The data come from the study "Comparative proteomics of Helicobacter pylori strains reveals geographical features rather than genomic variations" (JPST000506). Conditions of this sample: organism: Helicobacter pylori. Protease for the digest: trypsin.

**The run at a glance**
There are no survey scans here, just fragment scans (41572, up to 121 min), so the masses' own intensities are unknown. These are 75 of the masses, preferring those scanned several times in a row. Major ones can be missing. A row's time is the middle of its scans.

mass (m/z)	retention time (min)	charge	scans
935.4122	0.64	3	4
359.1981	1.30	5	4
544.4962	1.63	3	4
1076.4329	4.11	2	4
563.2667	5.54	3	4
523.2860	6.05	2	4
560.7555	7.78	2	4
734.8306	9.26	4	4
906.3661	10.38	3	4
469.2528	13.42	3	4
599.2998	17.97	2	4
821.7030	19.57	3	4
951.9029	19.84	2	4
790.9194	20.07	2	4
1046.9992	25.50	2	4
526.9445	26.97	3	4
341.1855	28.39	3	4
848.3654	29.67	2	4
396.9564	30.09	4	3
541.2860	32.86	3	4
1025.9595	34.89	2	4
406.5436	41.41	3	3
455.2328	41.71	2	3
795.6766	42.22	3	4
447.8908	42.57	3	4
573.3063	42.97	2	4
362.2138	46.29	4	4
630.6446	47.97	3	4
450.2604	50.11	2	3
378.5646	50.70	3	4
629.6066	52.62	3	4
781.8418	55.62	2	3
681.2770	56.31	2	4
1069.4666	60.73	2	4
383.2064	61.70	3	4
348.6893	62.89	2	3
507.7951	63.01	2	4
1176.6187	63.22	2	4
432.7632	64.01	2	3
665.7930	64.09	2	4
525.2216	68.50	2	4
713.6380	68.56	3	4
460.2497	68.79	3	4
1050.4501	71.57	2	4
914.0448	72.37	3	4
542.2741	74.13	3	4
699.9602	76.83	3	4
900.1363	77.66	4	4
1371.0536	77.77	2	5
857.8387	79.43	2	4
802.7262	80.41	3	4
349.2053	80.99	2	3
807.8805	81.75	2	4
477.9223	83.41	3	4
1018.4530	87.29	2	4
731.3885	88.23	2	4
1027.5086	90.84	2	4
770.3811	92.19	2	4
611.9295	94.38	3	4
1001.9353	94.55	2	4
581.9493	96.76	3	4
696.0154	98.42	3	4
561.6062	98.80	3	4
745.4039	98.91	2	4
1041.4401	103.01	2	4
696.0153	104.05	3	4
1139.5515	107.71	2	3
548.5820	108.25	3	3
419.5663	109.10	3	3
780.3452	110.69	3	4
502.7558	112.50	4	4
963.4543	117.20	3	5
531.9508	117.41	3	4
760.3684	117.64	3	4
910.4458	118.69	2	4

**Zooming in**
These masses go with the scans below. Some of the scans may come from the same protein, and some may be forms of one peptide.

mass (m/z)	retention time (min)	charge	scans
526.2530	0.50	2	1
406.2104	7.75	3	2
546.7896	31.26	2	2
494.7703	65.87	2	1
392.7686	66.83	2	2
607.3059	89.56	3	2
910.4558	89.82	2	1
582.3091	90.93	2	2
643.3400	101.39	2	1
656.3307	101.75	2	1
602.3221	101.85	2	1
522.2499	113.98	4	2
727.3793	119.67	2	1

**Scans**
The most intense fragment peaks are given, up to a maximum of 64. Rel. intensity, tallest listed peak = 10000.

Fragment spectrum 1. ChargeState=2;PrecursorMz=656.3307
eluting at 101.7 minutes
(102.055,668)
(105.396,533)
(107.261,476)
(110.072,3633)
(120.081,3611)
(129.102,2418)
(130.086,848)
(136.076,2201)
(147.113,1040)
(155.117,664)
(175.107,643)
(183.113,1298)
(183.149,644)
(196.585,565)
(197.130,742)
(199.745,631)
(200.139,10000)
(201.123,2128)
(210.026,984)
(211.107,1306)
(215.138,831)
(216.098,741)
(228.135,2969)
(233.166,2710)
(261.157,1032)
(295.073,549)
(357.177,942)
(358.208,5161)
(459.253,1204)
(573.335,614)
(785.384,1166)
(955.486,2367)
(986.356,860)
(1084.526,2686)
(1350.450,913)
Interpretation: NLEGIYYTPNK
Estimated probability: 0.99
Other contenders: none found
From: site-specific DNA-methyltransferase (adenine-specific) (AA973_02210, A0A1A9H8A0)
Peak annotations:
| m/z | ion |
|---|---|
| 147.113 | y1 |
| 261.157 | y2 |
| 358.208 | y3 |
| 459.253 | y4 |
| 785.384 | y6 |
| 955.486 | y8 |
| 1084.526 | y9 |
| 228.135 | b2 |
| 357.177 | b3 |
| 129.102 | y1-H2O |
| 130.086 | y1-NH3 |
| 211.107 | b2-NH3 |
| 200.139 | a2 |
| 102.055 | imm E |
| 136.076 | imm Y |

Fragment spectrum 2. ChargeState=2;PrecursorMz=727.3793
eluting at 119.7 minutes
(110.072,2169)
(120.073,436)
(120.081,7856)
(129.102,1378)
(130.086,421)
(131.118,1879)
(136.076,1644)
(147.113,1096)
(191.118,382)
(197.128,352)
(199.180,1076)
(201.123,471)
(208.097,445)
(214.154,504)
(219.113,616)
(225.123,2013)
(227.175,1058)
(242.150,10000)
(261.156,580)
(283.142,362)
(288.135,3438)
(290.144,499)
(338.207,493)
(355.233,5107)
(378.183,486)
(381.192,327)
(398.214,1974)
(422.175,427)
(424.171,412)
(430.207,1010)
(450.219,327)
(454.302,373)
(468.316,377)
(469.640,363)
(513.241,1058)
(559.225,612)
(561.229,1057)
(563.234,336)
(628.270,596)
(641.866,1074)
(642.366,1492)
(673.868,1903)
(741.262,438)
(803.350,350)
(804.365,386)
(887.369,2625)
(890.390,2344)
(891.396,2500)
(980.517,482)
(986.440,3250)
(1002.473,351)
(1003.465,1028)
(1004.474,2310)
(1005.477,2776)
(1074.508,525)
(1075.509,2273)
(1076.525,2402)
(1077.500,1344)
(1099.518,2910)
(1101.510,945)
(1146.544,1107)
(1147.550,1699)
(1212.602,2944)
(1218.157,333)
Interpretation: IQLLVC(+57.02)VDDHNK
Estimated probability: 0.99
Other contenders: none found
From: KpsF/GutQ family sugar-phosphate isomerase (F7218_07120, A0A7K1P1P6)
Peak annotations:
| m/z | ion |
|---|---|
| 147.113 | y1 |
| 261.156 | y2 |
| 398.214 | y3 |
| 513.241 | y4 |
| 628.270 | y5 |
| 887.369 | y7 |
| 986.440 | y8 |
| 1099.518 | y9 |
| 1212.602 | y10 |
| 242.150 | b2 |
| 355.233 | b3 |
| 468.316 | b4 |
| 129.102 | y1-H2O |
| 130.086 | y1-NH3 |
| 381.192 | y3-NH3 |
| 225.123 | b2-NH3 |
| 338.207 | b3-NH3 |
| 214.154 | a2 |
| 199.180 | internal LL-CO |
| 227.175 | internal LL |
| 454.302 | internal QLLV |
| 110.072 | imm H |

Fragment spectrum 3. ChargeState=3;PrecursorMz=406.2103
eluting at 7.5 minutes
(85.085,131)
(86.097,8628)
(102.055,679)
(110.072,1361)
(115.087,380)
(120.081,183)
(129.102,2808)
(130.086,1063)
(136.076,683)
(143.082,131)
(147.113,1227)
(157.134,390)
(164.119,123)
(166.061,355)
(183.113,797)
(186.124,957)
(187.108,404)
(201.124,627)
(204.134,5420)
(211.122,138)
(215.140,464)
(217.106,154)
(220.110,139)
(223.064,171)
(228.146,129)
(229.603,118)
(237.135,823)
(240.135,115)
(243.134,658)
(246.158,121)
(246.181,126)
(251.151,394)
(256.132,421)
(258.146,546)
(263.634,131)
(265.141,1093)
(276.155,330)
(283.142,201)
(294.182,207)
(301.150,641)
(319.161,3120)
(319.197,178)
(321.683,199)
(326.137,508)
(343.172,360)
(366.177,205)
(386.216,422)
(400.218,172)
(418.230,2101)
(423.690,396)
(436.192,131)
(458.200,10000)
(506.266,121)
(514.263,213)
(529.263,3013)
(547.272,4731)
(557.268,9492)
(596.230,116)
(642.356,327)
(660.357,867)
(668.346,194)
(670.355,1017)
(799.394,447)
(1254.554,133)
Interpretation: ARDDVIEVDGK
Estimated probability: 0.99
Other contenders: none found
From: Translation initiation factor IF-1 (infA, P65108)
Peak annotations:
| m/z | ion |
|---|---|
| 147.113 | y1 |
| 204.134 | y2 |
| 319.161 | y3 |
| 418.230 | y4 |
| 547.272 | y5 |
| 660.357 | y6 |
| 228.146 | b2 |
| 343.172 | b3 |
| 458.200 | b4 |
| 229.603 | b4²⁺ |
| 557.268 | b5 |
| 670.355 | b6 |
| 799.394 | b7 |
| 129.102 | y1-H2O |
| 130.086 | y1-NH3 |
| 186.124 | y2-H2O |
| 187.108 | y2-NH3 |
| 301.150 | y3-H2O |
| 400.218 | y4-H2O |
| 529.263 | y5-H2O |
| 211.122 | b2-NH3 |
| 642.356 | a6 |
| 215.140 | internal IE-CO |
| 243.134 | internal IE |
| 86.097 | imm L/I |
| 102.055 | imm E |

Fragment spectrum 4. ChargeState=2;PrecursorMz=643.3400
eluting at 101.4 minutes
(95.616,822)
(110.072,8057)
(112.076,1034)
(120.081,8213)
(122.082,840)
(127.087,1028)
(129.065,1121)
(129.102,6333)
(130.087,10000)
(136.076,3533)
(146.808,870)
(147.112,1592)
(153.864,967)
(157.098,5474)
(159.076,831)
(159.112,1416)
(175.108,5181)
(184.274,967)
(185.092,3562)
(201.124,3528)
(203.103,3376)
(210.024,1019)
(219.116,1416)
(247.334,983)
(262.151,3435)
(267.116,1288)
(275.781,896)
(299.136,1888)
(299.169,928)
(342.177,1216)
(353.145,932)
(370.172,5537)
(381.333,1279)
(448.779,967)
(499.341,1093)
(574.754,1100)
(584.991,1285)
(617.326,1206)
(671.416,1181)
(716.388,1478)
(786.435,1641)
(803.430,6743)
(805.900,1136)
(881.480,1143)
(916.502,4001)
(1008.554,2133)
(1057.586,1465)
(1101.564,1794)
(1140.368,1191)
Interpretation: PSNALSVEEIAR
Estimated probability: 0.99
Other contenders: none found
From: site-specific DNA-methyltransferase (adenine-specific) (AA973_02210, A0A1A9H8A0)
Peak annotations:
| m/z | ion |
|---|---|
| 617.326 | y5 |
| 716.388 | y6 |
| 803.430 | y7 |
| 916.502 | y8 |
| 185.092 | b2 |
| 299.136 | b3 |
| 370.172 | b4 |
| 353.145 | b4-NH3 |
| 157.098 | a2 |
| 342.177 | a4 |
| 299.169 | internal NAL |

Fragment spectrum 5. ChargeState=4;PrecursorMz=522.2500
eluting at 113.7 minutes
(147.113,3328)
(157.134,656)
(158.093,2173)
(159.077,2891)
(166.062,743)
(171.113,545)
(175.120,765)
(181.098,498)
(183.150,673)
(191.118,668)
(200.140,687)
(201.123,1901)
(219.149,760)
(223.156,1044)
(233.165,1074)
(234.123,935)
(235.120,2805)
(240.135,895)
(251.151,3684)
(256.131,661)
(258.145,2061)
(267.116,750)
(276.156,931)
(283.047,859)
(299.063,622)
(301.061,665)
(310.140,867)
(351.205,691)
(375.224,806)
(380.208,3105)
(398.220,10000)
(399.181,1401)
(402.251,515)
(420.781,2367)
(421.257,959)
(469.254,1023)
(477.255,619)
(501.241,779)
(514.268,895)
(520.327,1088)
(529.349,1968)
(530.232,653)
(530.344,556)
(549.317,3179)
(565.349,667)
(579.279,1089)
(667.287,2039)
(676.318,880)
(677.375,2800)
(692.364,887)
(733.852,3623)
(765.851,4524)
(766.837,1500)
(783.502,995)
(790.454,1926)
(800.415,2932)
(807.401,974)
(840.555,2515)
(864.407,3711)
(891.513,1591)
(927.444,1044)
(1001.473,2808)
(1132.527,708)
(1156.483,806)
Interpretation: SAFLHPTEAMHGDLGM(+15.99)VEK
Estimated probability: 0.99
Other contenders: none found
From: KpsF/GutQ family sugar-phosphate isomerase (F7218_07120, A0A7K1P1P6) (or a close relative)
Peak annotations:
| m/z | ion |
|---|---|
| 147.113 | y1 |
| 276.156 | y2 |
| 375.224 | y3 |
| 579.279 | y5 |
| 692.364 | y6 |
| 807.401 | y7 |
| 864.407 | y8 |
| 1001.473 | y9 |
| 501.241 | y9²⁺ |
| 1132.527 | y10 |
| 765.851 | y14²⁺ |
| 159.077 | b2 |
| 258.145 | y2-H2O |
| 800.415 | y8-CH4SO |
| 733.852 | y14-CH4SO²⁺ |
| 398.220 | internal FLH |
| 469.254 | internal AFLH |
| 530.232 | internal PTEAM |
| 667.287 | internal PTEAMH |

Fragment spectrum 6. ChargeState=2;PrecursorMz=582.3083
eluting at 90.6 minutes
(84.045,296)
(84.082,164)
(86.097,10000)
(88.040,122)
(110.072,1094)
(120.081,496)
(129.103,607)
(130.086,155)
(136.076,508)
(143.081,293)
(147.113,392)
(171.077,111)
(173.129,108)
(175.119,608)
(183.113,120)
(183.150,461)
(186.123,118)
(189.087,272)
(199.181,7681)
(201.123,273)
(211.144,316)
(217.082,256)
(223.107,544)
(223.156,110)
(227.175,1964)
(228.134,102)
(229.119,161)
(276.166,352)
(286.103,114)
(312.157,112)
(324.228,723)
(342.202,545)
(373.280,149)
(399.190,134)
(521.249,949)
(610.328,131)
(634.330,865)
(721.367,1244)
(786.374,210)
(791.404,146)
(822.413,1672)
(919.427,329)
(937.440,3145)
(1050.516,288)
Interpretation: ILDTSINMTR
Estimated probability: 0.99
Other contenders: none found
From: ABC transporter permease (AA977_07465, A0A1A9HE15)
Peak annotations:
| m/z | ion |
|---|---|
| 175.119 | y1 |
| 276.166 | y2 |
| 521.249 | y4 |
| 634.330 | y5 |
| 721.367 | y6 |
| 822.413 | y7 |
| 937.440 | y8 |
| 1050.516 | y9 |
| 227.175 | b2 |
| 342.202 | b3 |
| 919.427 | y8-H2O |
| 199.181 | a2 |
| 171.077 | internal TS-H2O |
| 173.129 | internal SI-CO |
| 183.113 | internal SI-H2O |
| 189.087 | internal TS |
| 201.123 | internal SI |
| 217.082 | internal DT |
| 228.134 | internal IN |
| 229.119 | internal LD |
| 86.097 | imm L/I |
| 88.040 | imm D |

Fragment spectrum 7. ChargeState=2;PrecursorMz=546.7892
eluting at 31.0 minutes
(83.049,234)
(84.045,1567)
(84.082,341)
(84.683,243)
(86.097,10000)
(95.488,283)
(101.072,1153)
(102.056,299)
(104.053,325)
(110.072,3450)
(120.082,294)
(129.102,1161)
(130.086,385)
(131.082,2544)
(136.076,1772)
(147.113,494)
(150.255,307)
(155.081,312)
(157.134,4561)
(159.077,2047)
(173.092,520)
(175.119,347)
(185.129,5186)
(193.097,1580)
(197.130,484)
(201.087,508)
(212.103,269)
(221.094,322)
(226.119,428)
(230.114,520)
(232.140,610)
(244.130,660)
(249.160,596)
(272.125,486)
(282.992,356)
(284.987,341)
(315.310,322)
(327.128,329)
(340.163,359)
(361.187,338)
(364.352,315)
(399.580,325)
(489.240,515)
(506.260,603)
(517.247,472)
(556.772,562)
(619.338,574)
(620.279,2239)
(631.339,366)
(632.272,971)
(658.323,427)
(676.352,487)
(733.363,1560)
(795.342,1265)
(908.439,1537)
Interpretation: IAASMLSTGNK
Estimated probability: 0.90
Other contenders: none found
From: KpsF/GutQ family sugar-phosphate isomerase (F7218_07120, A0A7K1P1P6)
Peak annotations:
| m/z | ion |
|---|---|
| 147.113 | y1 |
| 506.260 | y5 |
| 619.338 | y6 |
| 908.439 | y9 |
| 185.129 | b2 |
| 129.102 | y1-H2O |
| 130.086 | y1-NH3 |
| 244.130 | y2-NH3 |
| 489.240 | y5-NH3 |
| 733.363 | y7-NH3 |
| 157.134 | a2 |
| 131.082 | internal AS-CO |
| 159.077 | internal AS |
| 212.103 | internal AAS-H2O |
| 230.114 | internal AAS |
| 84.082 | imm K-NH3 |
| 86.097 | imm L/I |
| 104.053 | imm M |

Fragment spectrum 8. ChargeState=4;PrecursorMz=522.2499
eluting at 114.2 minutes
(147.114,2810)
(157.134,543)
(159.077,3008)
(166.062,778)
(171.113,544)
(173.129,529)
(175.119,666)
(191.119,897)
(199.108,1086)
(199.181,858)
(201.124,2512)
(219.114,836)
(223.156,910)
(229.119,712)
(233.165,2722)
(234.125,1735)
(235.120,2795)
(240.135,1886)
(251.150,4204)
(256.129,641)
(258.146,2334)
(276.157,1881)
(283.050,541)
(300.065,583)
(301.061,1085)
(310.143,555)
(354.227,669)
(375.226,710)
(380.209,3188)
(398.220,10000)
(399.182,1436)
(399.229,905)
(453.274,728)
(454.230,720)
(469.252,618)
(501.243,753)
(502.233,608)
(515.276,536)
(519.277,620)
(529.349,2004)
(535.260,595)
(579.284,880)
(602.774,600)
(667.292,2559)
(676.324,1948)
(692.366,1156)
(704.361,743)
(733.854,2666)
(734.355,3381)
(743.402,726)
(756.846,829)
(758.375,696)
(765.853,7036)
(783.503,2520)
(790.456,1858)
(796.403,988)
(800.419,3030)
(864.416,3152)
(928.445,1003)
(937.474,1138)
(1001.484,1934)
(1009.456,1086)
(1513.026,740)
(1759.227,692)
The same precursor as scan 5. The peaks in common include that scan's y2, y3, y5, y6, y8, y9, y9²⁺ and y14²⁺.
Interpretation: SAFLHPTEAMHGDLGM(+15.99)VEK
Estimated probability: 0.99
Other contenders: none found
From: KpsF/GutQ family sugar-phosphate isomerase (F7218_07120, A0A7K1P1P6) (or a close relative)
Peak annotations:
| m/z | ion |
|---|---|
| 147.114 | y1 |
| 276.157 | y2 |
| 375.226 | y3 |
| 579.284 | y5 |
| 692.366 | y6 |
| 864.416 | y8 |
| 1001.484 | y9 |
| 501.243 | y9²⁺ |
| 765.853 | y14²⁺ |
| 159.077 | b2 |
| 258.146 | y2-H2O |
| 743.402 | y7-CH4SO |
| 800.419 | y8-CH4SO |
| 937.474 | y9-CH4SO |
| 733.854 | y14-CH4SO²⁺ |
| 756.846 | y14-H2O²⁺ |
| 398.220 | internal FLH |
| 667.292 | internal PTEAMH |
| 734.355 | y14-CH4SO²⁺ iso1 |

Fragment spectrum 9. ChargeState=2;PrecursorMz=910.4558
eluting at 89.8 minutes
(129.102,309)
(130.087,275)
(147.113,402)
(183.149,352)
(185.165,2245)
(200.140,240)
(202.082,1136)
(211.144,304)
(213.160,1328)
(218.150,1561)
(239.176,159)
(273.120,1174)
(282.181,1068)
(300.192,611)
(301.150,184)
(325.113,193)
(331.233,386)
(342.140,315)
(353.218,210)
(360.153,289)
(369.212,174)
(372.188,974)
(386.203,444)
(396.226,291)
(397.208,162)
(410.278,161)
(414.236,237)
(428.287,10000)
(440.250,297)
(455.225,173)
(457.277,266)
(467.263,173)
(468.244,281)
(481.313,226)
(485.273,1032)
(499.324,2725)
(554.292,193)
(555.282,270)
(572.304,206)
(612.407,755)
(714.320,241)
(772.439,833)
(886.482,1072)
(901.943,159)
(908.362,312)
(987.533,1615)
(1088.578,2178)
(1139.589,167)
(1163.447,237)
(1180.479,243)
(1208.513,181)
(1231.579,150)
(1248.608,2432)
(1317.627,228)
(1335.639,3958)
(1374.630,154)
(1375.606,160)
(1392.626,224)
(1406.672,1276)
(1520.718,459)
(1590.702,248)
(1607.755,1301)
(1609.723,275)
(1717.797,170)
Interpretation: DQKISC(+57.02)FYQN(+0.98)KLFK
Estimated probability: 0.55
Other contenders: DQKISC(+57.02)FYQ(+0.98)NKLFK (confidence 0.30); another sequence or form (confidence 0.15)
These differ only in where the modification sits.
From: a variant or close relative of site-specific DNA-methyltransferase (adenine-specific) (AA973_02210, A0A1A9H8A0)
Peak annotations (first sequence):
| m/z | ion |
|---|---|
| 147.113 | y1 |
| 1088.578 | y8 |
| 1248.608 | y9 |
| 1335.639 | y10 |
| 372.188 | b3 |
| 485.273 | b4 |
| 572.304 | b5 |
| 129.102 | y1-H2O |
| 130.087 | y1-NH3 |
| 1231.579 | y9-NH3 |
| 1317.627 | y10-H2O |
| 467.263 | b4-H2O |
| 468.244 | b4-NH3 |
| 554.292 | b5-H2O |
| 555.282 | b5-NH3 |
| 714.320 | b6-H2O |
| 457.277 | a4 |
| 901.943 | precursor-NH3²⁺ |

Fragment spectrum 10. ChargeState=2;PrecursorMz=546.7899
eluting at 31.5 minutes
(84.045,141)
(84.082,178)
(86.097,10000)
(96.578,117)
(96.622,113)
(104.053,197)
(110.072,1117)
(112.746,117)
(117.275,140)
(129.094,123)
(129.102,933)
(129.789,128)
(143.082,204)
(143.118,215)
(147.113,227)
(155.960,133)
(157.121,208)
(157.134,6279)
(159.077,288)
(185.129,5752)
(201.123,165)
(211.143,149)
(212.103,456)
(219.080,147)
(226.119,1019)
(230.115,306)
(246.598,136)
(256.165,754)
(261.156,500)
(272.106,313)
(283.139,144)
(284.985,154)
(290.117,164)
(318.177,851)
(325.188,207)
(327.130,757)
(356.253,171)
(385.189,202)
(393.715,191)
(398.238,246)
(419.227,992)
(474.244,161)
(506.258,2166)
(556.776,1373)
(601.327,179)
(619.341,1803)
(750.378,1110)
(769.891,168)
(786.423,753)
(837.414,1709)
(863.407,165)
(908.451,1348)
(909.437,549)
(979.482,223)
The same precursor as scan 7. Shared peaks include scan 7's b2, y1, y5, y6 and y9.
Interpretation: IAASMLSTGNK
Estimated probability: 0.99
Other contenders: none found
From: KpsF/GutQ family sugar-phosphate isomerase (F7218_07120, A0A7K1P1P6)
Peak annotations:
| m/z | ion |
|---|---|
| 147.113 | y1 |
| 261.156 | y2 |
| 318.177 | y3 |
| 419.227 | y4 |
| 506.258 | y5 |
| 619.341 | y6 |
| 750.378 | y7 |
| 837.414 | y8 |
| 908.451 | y9 |
| 979.482 | y10 |
| 185.129 | b2 |
| 256.165 | b3 |
| 129.102 | y1-H2O |
| 601.327 | y6-H2O |
| 325.188 | b4-H2O |
| 157.134 | a2 |
| 143.082 | internal AA |
| 159.077 | internal AS |
| 201.123 | internal LS |
| 212.103 | internal AAS-H2O |
| 219.080 | internal SM |
| 230.115 | internal AAS |
| 272.106 | internal ASM-H2O |
| 290.117 | internal ASM |
| 84.082 | imm K-NH3 |
| 86.097 | imm L/I |
| 104.053 | imm M |

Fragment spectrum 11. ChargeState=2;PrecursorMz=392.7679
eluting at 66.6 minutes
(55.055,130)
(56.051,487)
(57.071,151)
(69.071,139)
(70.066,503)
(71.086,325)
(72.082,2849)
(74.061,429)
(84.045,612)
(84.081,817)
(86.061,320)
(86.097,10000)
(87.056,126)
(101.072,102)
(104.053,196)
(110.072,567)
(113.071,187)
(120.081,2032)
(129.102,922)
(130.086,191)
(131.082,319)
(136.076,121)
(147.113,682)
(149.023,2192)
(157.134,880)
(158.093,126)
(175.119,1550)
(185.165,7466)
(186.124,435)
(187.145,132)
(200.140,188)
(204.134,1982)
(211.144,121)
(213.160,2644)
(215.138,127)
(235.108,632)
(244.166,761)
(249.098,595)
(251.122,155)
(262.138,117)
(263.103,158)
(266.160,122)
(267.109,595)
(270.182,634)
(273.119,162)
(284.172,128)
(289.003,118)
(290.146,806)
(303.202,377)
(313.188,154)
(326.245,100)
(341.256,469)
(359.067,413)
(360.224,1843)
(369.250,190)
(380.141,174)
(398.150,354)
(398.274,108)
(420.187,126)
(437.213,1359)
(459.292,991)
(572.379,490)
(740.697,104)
Interpretation: LVIVGVGK
Estimated probability: 0.99
Other contenders: none found
From: KpsF/GutQ family sugar-phosphate isomerase (F7218_07120, A0A7K1P1P6) (or a close relative)
Peak annotations:
| m/z | ion |
|---|---|
| 147.113 | y1 |
| 204.134 | y2 |
| 303.202 | y3 |
| 360.224 | y4 |
| 459.292 | y5 |
| 572.379 | y6 |
| 213.160 | b2 |
| 326.245 | b3 |
| 129.102 | y1-H2O |
| 130.086 | y1-NH3 |
| 186.124 | y2-H2O |
| 185.165 | a2 |
| 270.182 | internal IVG |
| 313.188 | internal VGVG |
| 369.250 | internal VIVG |
| 72.082 | imm V |
| 84.081 | imm K-NH3 |
| 86.097 | imm L/I |

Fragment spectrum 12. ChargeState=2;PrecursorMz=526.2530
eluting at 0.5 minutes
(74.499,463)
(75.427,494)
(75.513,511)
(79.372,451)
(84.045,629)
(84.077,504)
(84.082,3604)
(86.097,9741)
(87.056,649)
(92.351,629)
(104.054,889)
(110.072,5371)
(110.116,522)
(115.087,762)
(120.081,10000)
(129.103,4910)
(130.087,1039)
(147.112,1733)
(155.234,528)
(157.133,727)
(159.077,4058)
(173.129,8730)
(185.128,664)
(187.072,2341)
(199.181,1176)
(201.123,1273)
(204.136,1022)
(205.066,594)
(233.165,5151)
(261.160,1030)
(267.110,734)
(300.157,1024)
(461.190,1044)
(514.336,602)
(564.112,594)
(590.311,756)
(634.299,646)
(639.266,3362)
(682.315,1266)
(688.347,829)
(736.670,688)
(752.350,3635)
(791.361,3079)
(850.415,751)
Interpretation: DALIEM(+15.99)SEK
Estimated probability: 0.98
Other contenders: none found
From: KpsF/GutQ family sugar-phosphate isomerase (F7218_07120, A0A7K1P1P6) (or a close relative)
Peak annotations:
| m/z | ion |
|---|---|
| 147.112 | y1 |
| 639.266 | y5 |
| 752.350 | y6 |
| 187.072 | b2 |
| 300.157 | b3 |
| 129.103 | y1-H2O |
| 130.087 | y1-NH3 |
| 688.347 | y6-CH4SO |
| 159.077 | a2 |
| 84.045 | imm E-H2O |
| 84.082 | imm K-NH3 |
| 86.097 | imm L/I |
| 104.054 | imm M |

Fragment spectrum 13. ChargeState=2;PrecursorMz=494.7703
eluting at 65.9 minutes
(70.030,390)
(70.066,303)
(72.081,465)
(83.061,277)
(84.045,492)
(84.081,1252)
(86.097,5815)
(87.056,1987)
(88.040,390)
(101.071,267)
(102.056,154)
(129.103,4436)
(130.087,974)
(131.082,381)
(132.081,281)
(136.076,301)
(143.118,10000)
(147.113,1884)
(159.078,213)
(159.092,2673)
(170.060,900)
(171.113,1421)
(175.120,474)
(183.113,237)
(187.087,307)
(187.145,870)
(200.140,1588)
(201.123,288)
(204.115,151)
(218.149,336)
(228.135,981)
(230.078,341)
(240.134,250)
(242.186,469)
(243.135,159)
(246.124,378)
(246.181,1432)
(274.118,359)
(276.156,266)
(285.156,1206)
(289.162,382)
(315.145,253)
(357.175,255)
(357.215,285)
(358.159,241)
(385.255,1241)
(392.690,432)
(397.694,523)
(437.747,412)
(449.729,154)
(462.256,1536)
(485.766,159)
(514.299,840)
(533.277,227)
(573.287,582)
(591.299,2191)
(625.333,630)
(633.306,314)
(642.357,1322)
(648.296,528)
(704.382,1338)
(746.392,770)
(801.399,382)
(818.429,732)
Interpretation: GLNLESEVK
Estimated probability: 0.99
Other contenders: none found
From: KpsF/GutQ family sugar-phosphate isomerase (F7218_07120, A0A7K1P1P6)
Peak annotations:
| m/z | ion |
|---|---|
| 147.113 | y1 |
| 246.181 | y2 |
| 462.256 | y4 |
| 591.299 | y5 |
| 704.382 | y6 |
| 818.429 | y7 |
| 171.113 | b2 |
| 285.156 | b3 |
| 129.103 | y1-H2O |
| 130.087 | y1-NH3 |
| 357.215 | y3-H2O |
| 573.287 | y5-H2O |
| 801.399 | y7-NH3 |
| 143.118 | a2 |
| 485.766 | precursor-H2O²⁺ |
| 200.140 | internal LN-CO |
| 228.135 | internal LN |
| 243.135 | internal LE |
| 357.175 | internal NLE |
| 72.081 | imm V |
| 84.045 | imm E-H2O |
| 84.081 | imm K-NH3 |
| 86.097 | imm L/I |
| 87.056 | imm N |
| 102.056 | imm E |

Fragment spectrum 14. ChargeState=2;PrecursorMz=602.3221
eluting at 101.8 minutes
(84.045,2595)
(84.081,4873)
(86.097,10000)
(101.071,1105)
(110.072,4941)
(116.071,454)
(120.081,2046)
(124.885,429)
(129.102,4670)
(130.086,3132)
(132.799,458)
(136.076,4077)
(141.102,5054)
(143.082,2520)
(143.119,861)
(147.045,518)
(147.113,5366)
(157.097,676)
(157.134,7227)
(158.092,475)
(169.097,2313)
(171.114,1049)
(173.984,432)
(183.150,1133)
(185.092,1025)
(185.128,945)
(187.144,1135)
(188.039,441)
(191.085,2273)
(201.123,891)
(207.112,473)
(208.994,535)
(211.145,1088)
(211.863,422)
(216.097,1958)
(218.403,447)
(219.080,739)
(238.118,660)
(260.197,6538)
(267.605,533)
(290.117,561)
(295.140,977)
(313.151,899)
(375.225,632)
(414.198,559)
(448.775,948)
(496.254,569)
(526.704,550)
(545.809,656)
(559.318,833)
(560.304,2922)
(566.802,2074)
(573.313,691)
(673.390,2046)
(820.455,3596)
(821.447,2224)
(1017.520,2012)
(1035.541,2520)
Interpretation: APSQFINADLK
Estimated probability: 0.99
Other contenders: none found
From: site-specific DNA-methyltransferase (adenine-specific) (AA973_02210, A0A1A9H8A0)
Peak annotations:
| m/z | ion |
|---|---|
| 147.113 | y1 |
| 260.197 | y2 |
| 375.225 | y3 |
| 560.304 | y5 |
| 673.390 | y6 |
| 820.455 | y7 |
| 1035.541 | y9 |
| 566.802 | y10²⁺ |
| 169.097 | b2 |
| 129.102 | y1-H2O |
| 130.086 | y1-NH3 |
| 238.118 | b3-H2O |
| 141.102 | a2 |
| 157.097 | internal PS-CO |
| 185.092 | internal PS |
| 216.097 | internal SQ |
| 295.140 | internal PSQ-H2O |
| 313.151 | internal PSQ |
| 414.198 | internal INAD |
| 84.045 | imm Q-NH3 |
| 84.081 | imm K-NH3 |
| 86.097 | imm L/I |
| 101.071 | imm Q |
| 120.081 | imm F |

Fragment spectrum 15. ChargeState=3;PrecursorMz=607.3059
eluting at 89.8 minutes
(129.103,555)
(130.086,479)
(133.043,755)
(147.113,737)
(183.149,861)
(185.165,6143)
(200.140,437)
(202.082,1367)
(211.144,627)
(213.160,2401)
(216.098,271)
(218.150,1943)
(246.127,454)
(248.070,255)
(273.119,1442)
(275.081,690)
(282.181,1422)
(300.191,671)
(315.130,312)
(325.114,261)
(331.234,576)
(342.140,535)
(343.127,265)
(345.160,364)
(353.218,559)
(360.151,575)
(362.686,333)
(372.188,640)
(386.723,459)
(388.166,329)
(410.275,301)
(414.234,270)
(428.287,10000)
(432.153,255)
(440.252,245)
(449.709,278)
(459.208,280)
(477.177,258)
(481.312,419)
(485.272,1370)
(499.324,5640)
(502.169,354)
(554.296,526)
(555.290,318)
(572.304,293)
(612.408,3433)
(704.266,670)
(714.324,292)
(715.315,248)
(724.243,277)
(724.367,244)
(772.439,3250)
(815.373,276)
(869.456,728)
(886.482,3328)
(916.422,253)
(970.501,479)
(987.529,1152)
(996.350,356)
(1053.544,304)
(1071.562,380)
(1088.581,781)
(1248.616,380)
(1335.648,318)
Interpretation: DQKISC(+57.02)FYQN(+0.98)KLFK
Estimated probability: 0.60
Other contenders: DQKISC(+57.02)FYQ(+0.98)NKLFK (confidence 0.15); another sequence or form (confidence 0.25)
These differ only in where the modification sits.
From: a variant or close relative of site-specific DNA-methyltransferase (adenine-specific) (AA973_02210, A0A1A9H8A0), if the peptide is right
Peak annotations (first sequence):
| m/z | ion |
|---|---|
| 147.113 | y1 |
| 1088.581 | y8 |
| 1248.616 | y9 |
| 1335.648 | y10 |
| 372.188 | b3 |
| 485.272 | b4 |
| 572.304 | b5 |
| 129.103 | y1-H2O |
| 130.086 | y1-NH3 |
| 554.296 | b5-H2O |
| 714.324 | b6-H2O |
| 715.315 | b6-NH3 |
| 216.098 | a2 |
| 133.043 | imm C(cam) |

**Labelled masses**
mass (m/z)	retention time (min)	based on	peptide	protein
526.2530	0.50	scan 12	DALIEM(+15.99)SEK	KpsF/GutQ family sugar-phosphate isomerase (A0A7K1P1P6) (or a close relative)
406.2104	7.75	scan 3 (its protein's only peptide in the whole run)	ARDDVIEVDGK	infA (rests on one peptide)
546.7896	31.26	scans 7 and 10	IAASMLSTGNK	KpsF/GutQ family sugar-phosphate isomerase (A0A7K1P1P6)
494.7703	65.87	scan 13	GLNLESEVK	KpsF/GutQ family sugar-phosphate isomerase (A0A7K1P1P6)
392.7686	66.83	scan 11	LVIVGVGK	KpsF/GutQ family sugar-phosphate isomerase (A0A7K1P1P6) (or a close relative)
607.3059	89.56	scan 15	DQKISC(+57.02)FYQN(+0.98)KLFK (uncertain)	a variant or close relative of site-specific DNA-methyltransferase (adenine-specific) (A0A1A9H8A0), if the peptide is right
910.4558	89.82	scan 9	DQKISC(+57.02)FYQN(+0.98)KLFK (site uncertain)	a variant or close relative of site-specific DNA-methyltransferase (adenine-specific) (A0A1A9H8A0)
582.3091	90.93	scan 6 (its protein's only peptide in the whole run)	ILDTSINMTR	ABC transporter permease (A0A1A9HE15) (rests on one peptide)
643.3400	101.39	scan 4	PSNALSVEEIAR	site-specific DNA-methyltransferase (adenine-specific) (A0A1A9H8A0)
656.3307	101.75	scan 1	NLEGIYYTPNK	site-specific DNA-methyltransferase (adenine-specific) (A0A1A9H8A0)
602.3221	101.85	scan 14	APSQFINADLK	site-specific DNA-methyltransferase (adenine-specific) (A0A1A9H8A0)
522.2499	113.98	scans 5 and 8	SAFLHPTEAMHGDLGM(+15.99)VEK	KpsF/GutQ family sugar-phosphate isomerase (A0A7K1P1P6) (or a close relative)
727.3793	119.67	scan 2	IQLLVC(+57.02)VDDHNK	KpsF/GutQ family sugar-phosphate isomerase (A0A7K1P1P6)

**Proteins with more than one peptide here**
- Scans 1, 4, 9 and 14: 4 peptides of site-specific DNA-methyltransferase (adenine-specific) (AA973_02210, A0A1A9H8A0) or of its close relatives. Scan 15 may belong here too.
- Scans 2, 5, 7, 8, 10, 11, 12 and 13: 6 peptides of KpsF/GutQ family sugar-phosphate isomerase (F7218_07120, A0A7K1P1P6). These scans cover residues 52-59, 67-96, 226-234, 264-272 and 301-312 of its 329 residues. 3 of the peptides could also come from a close relative.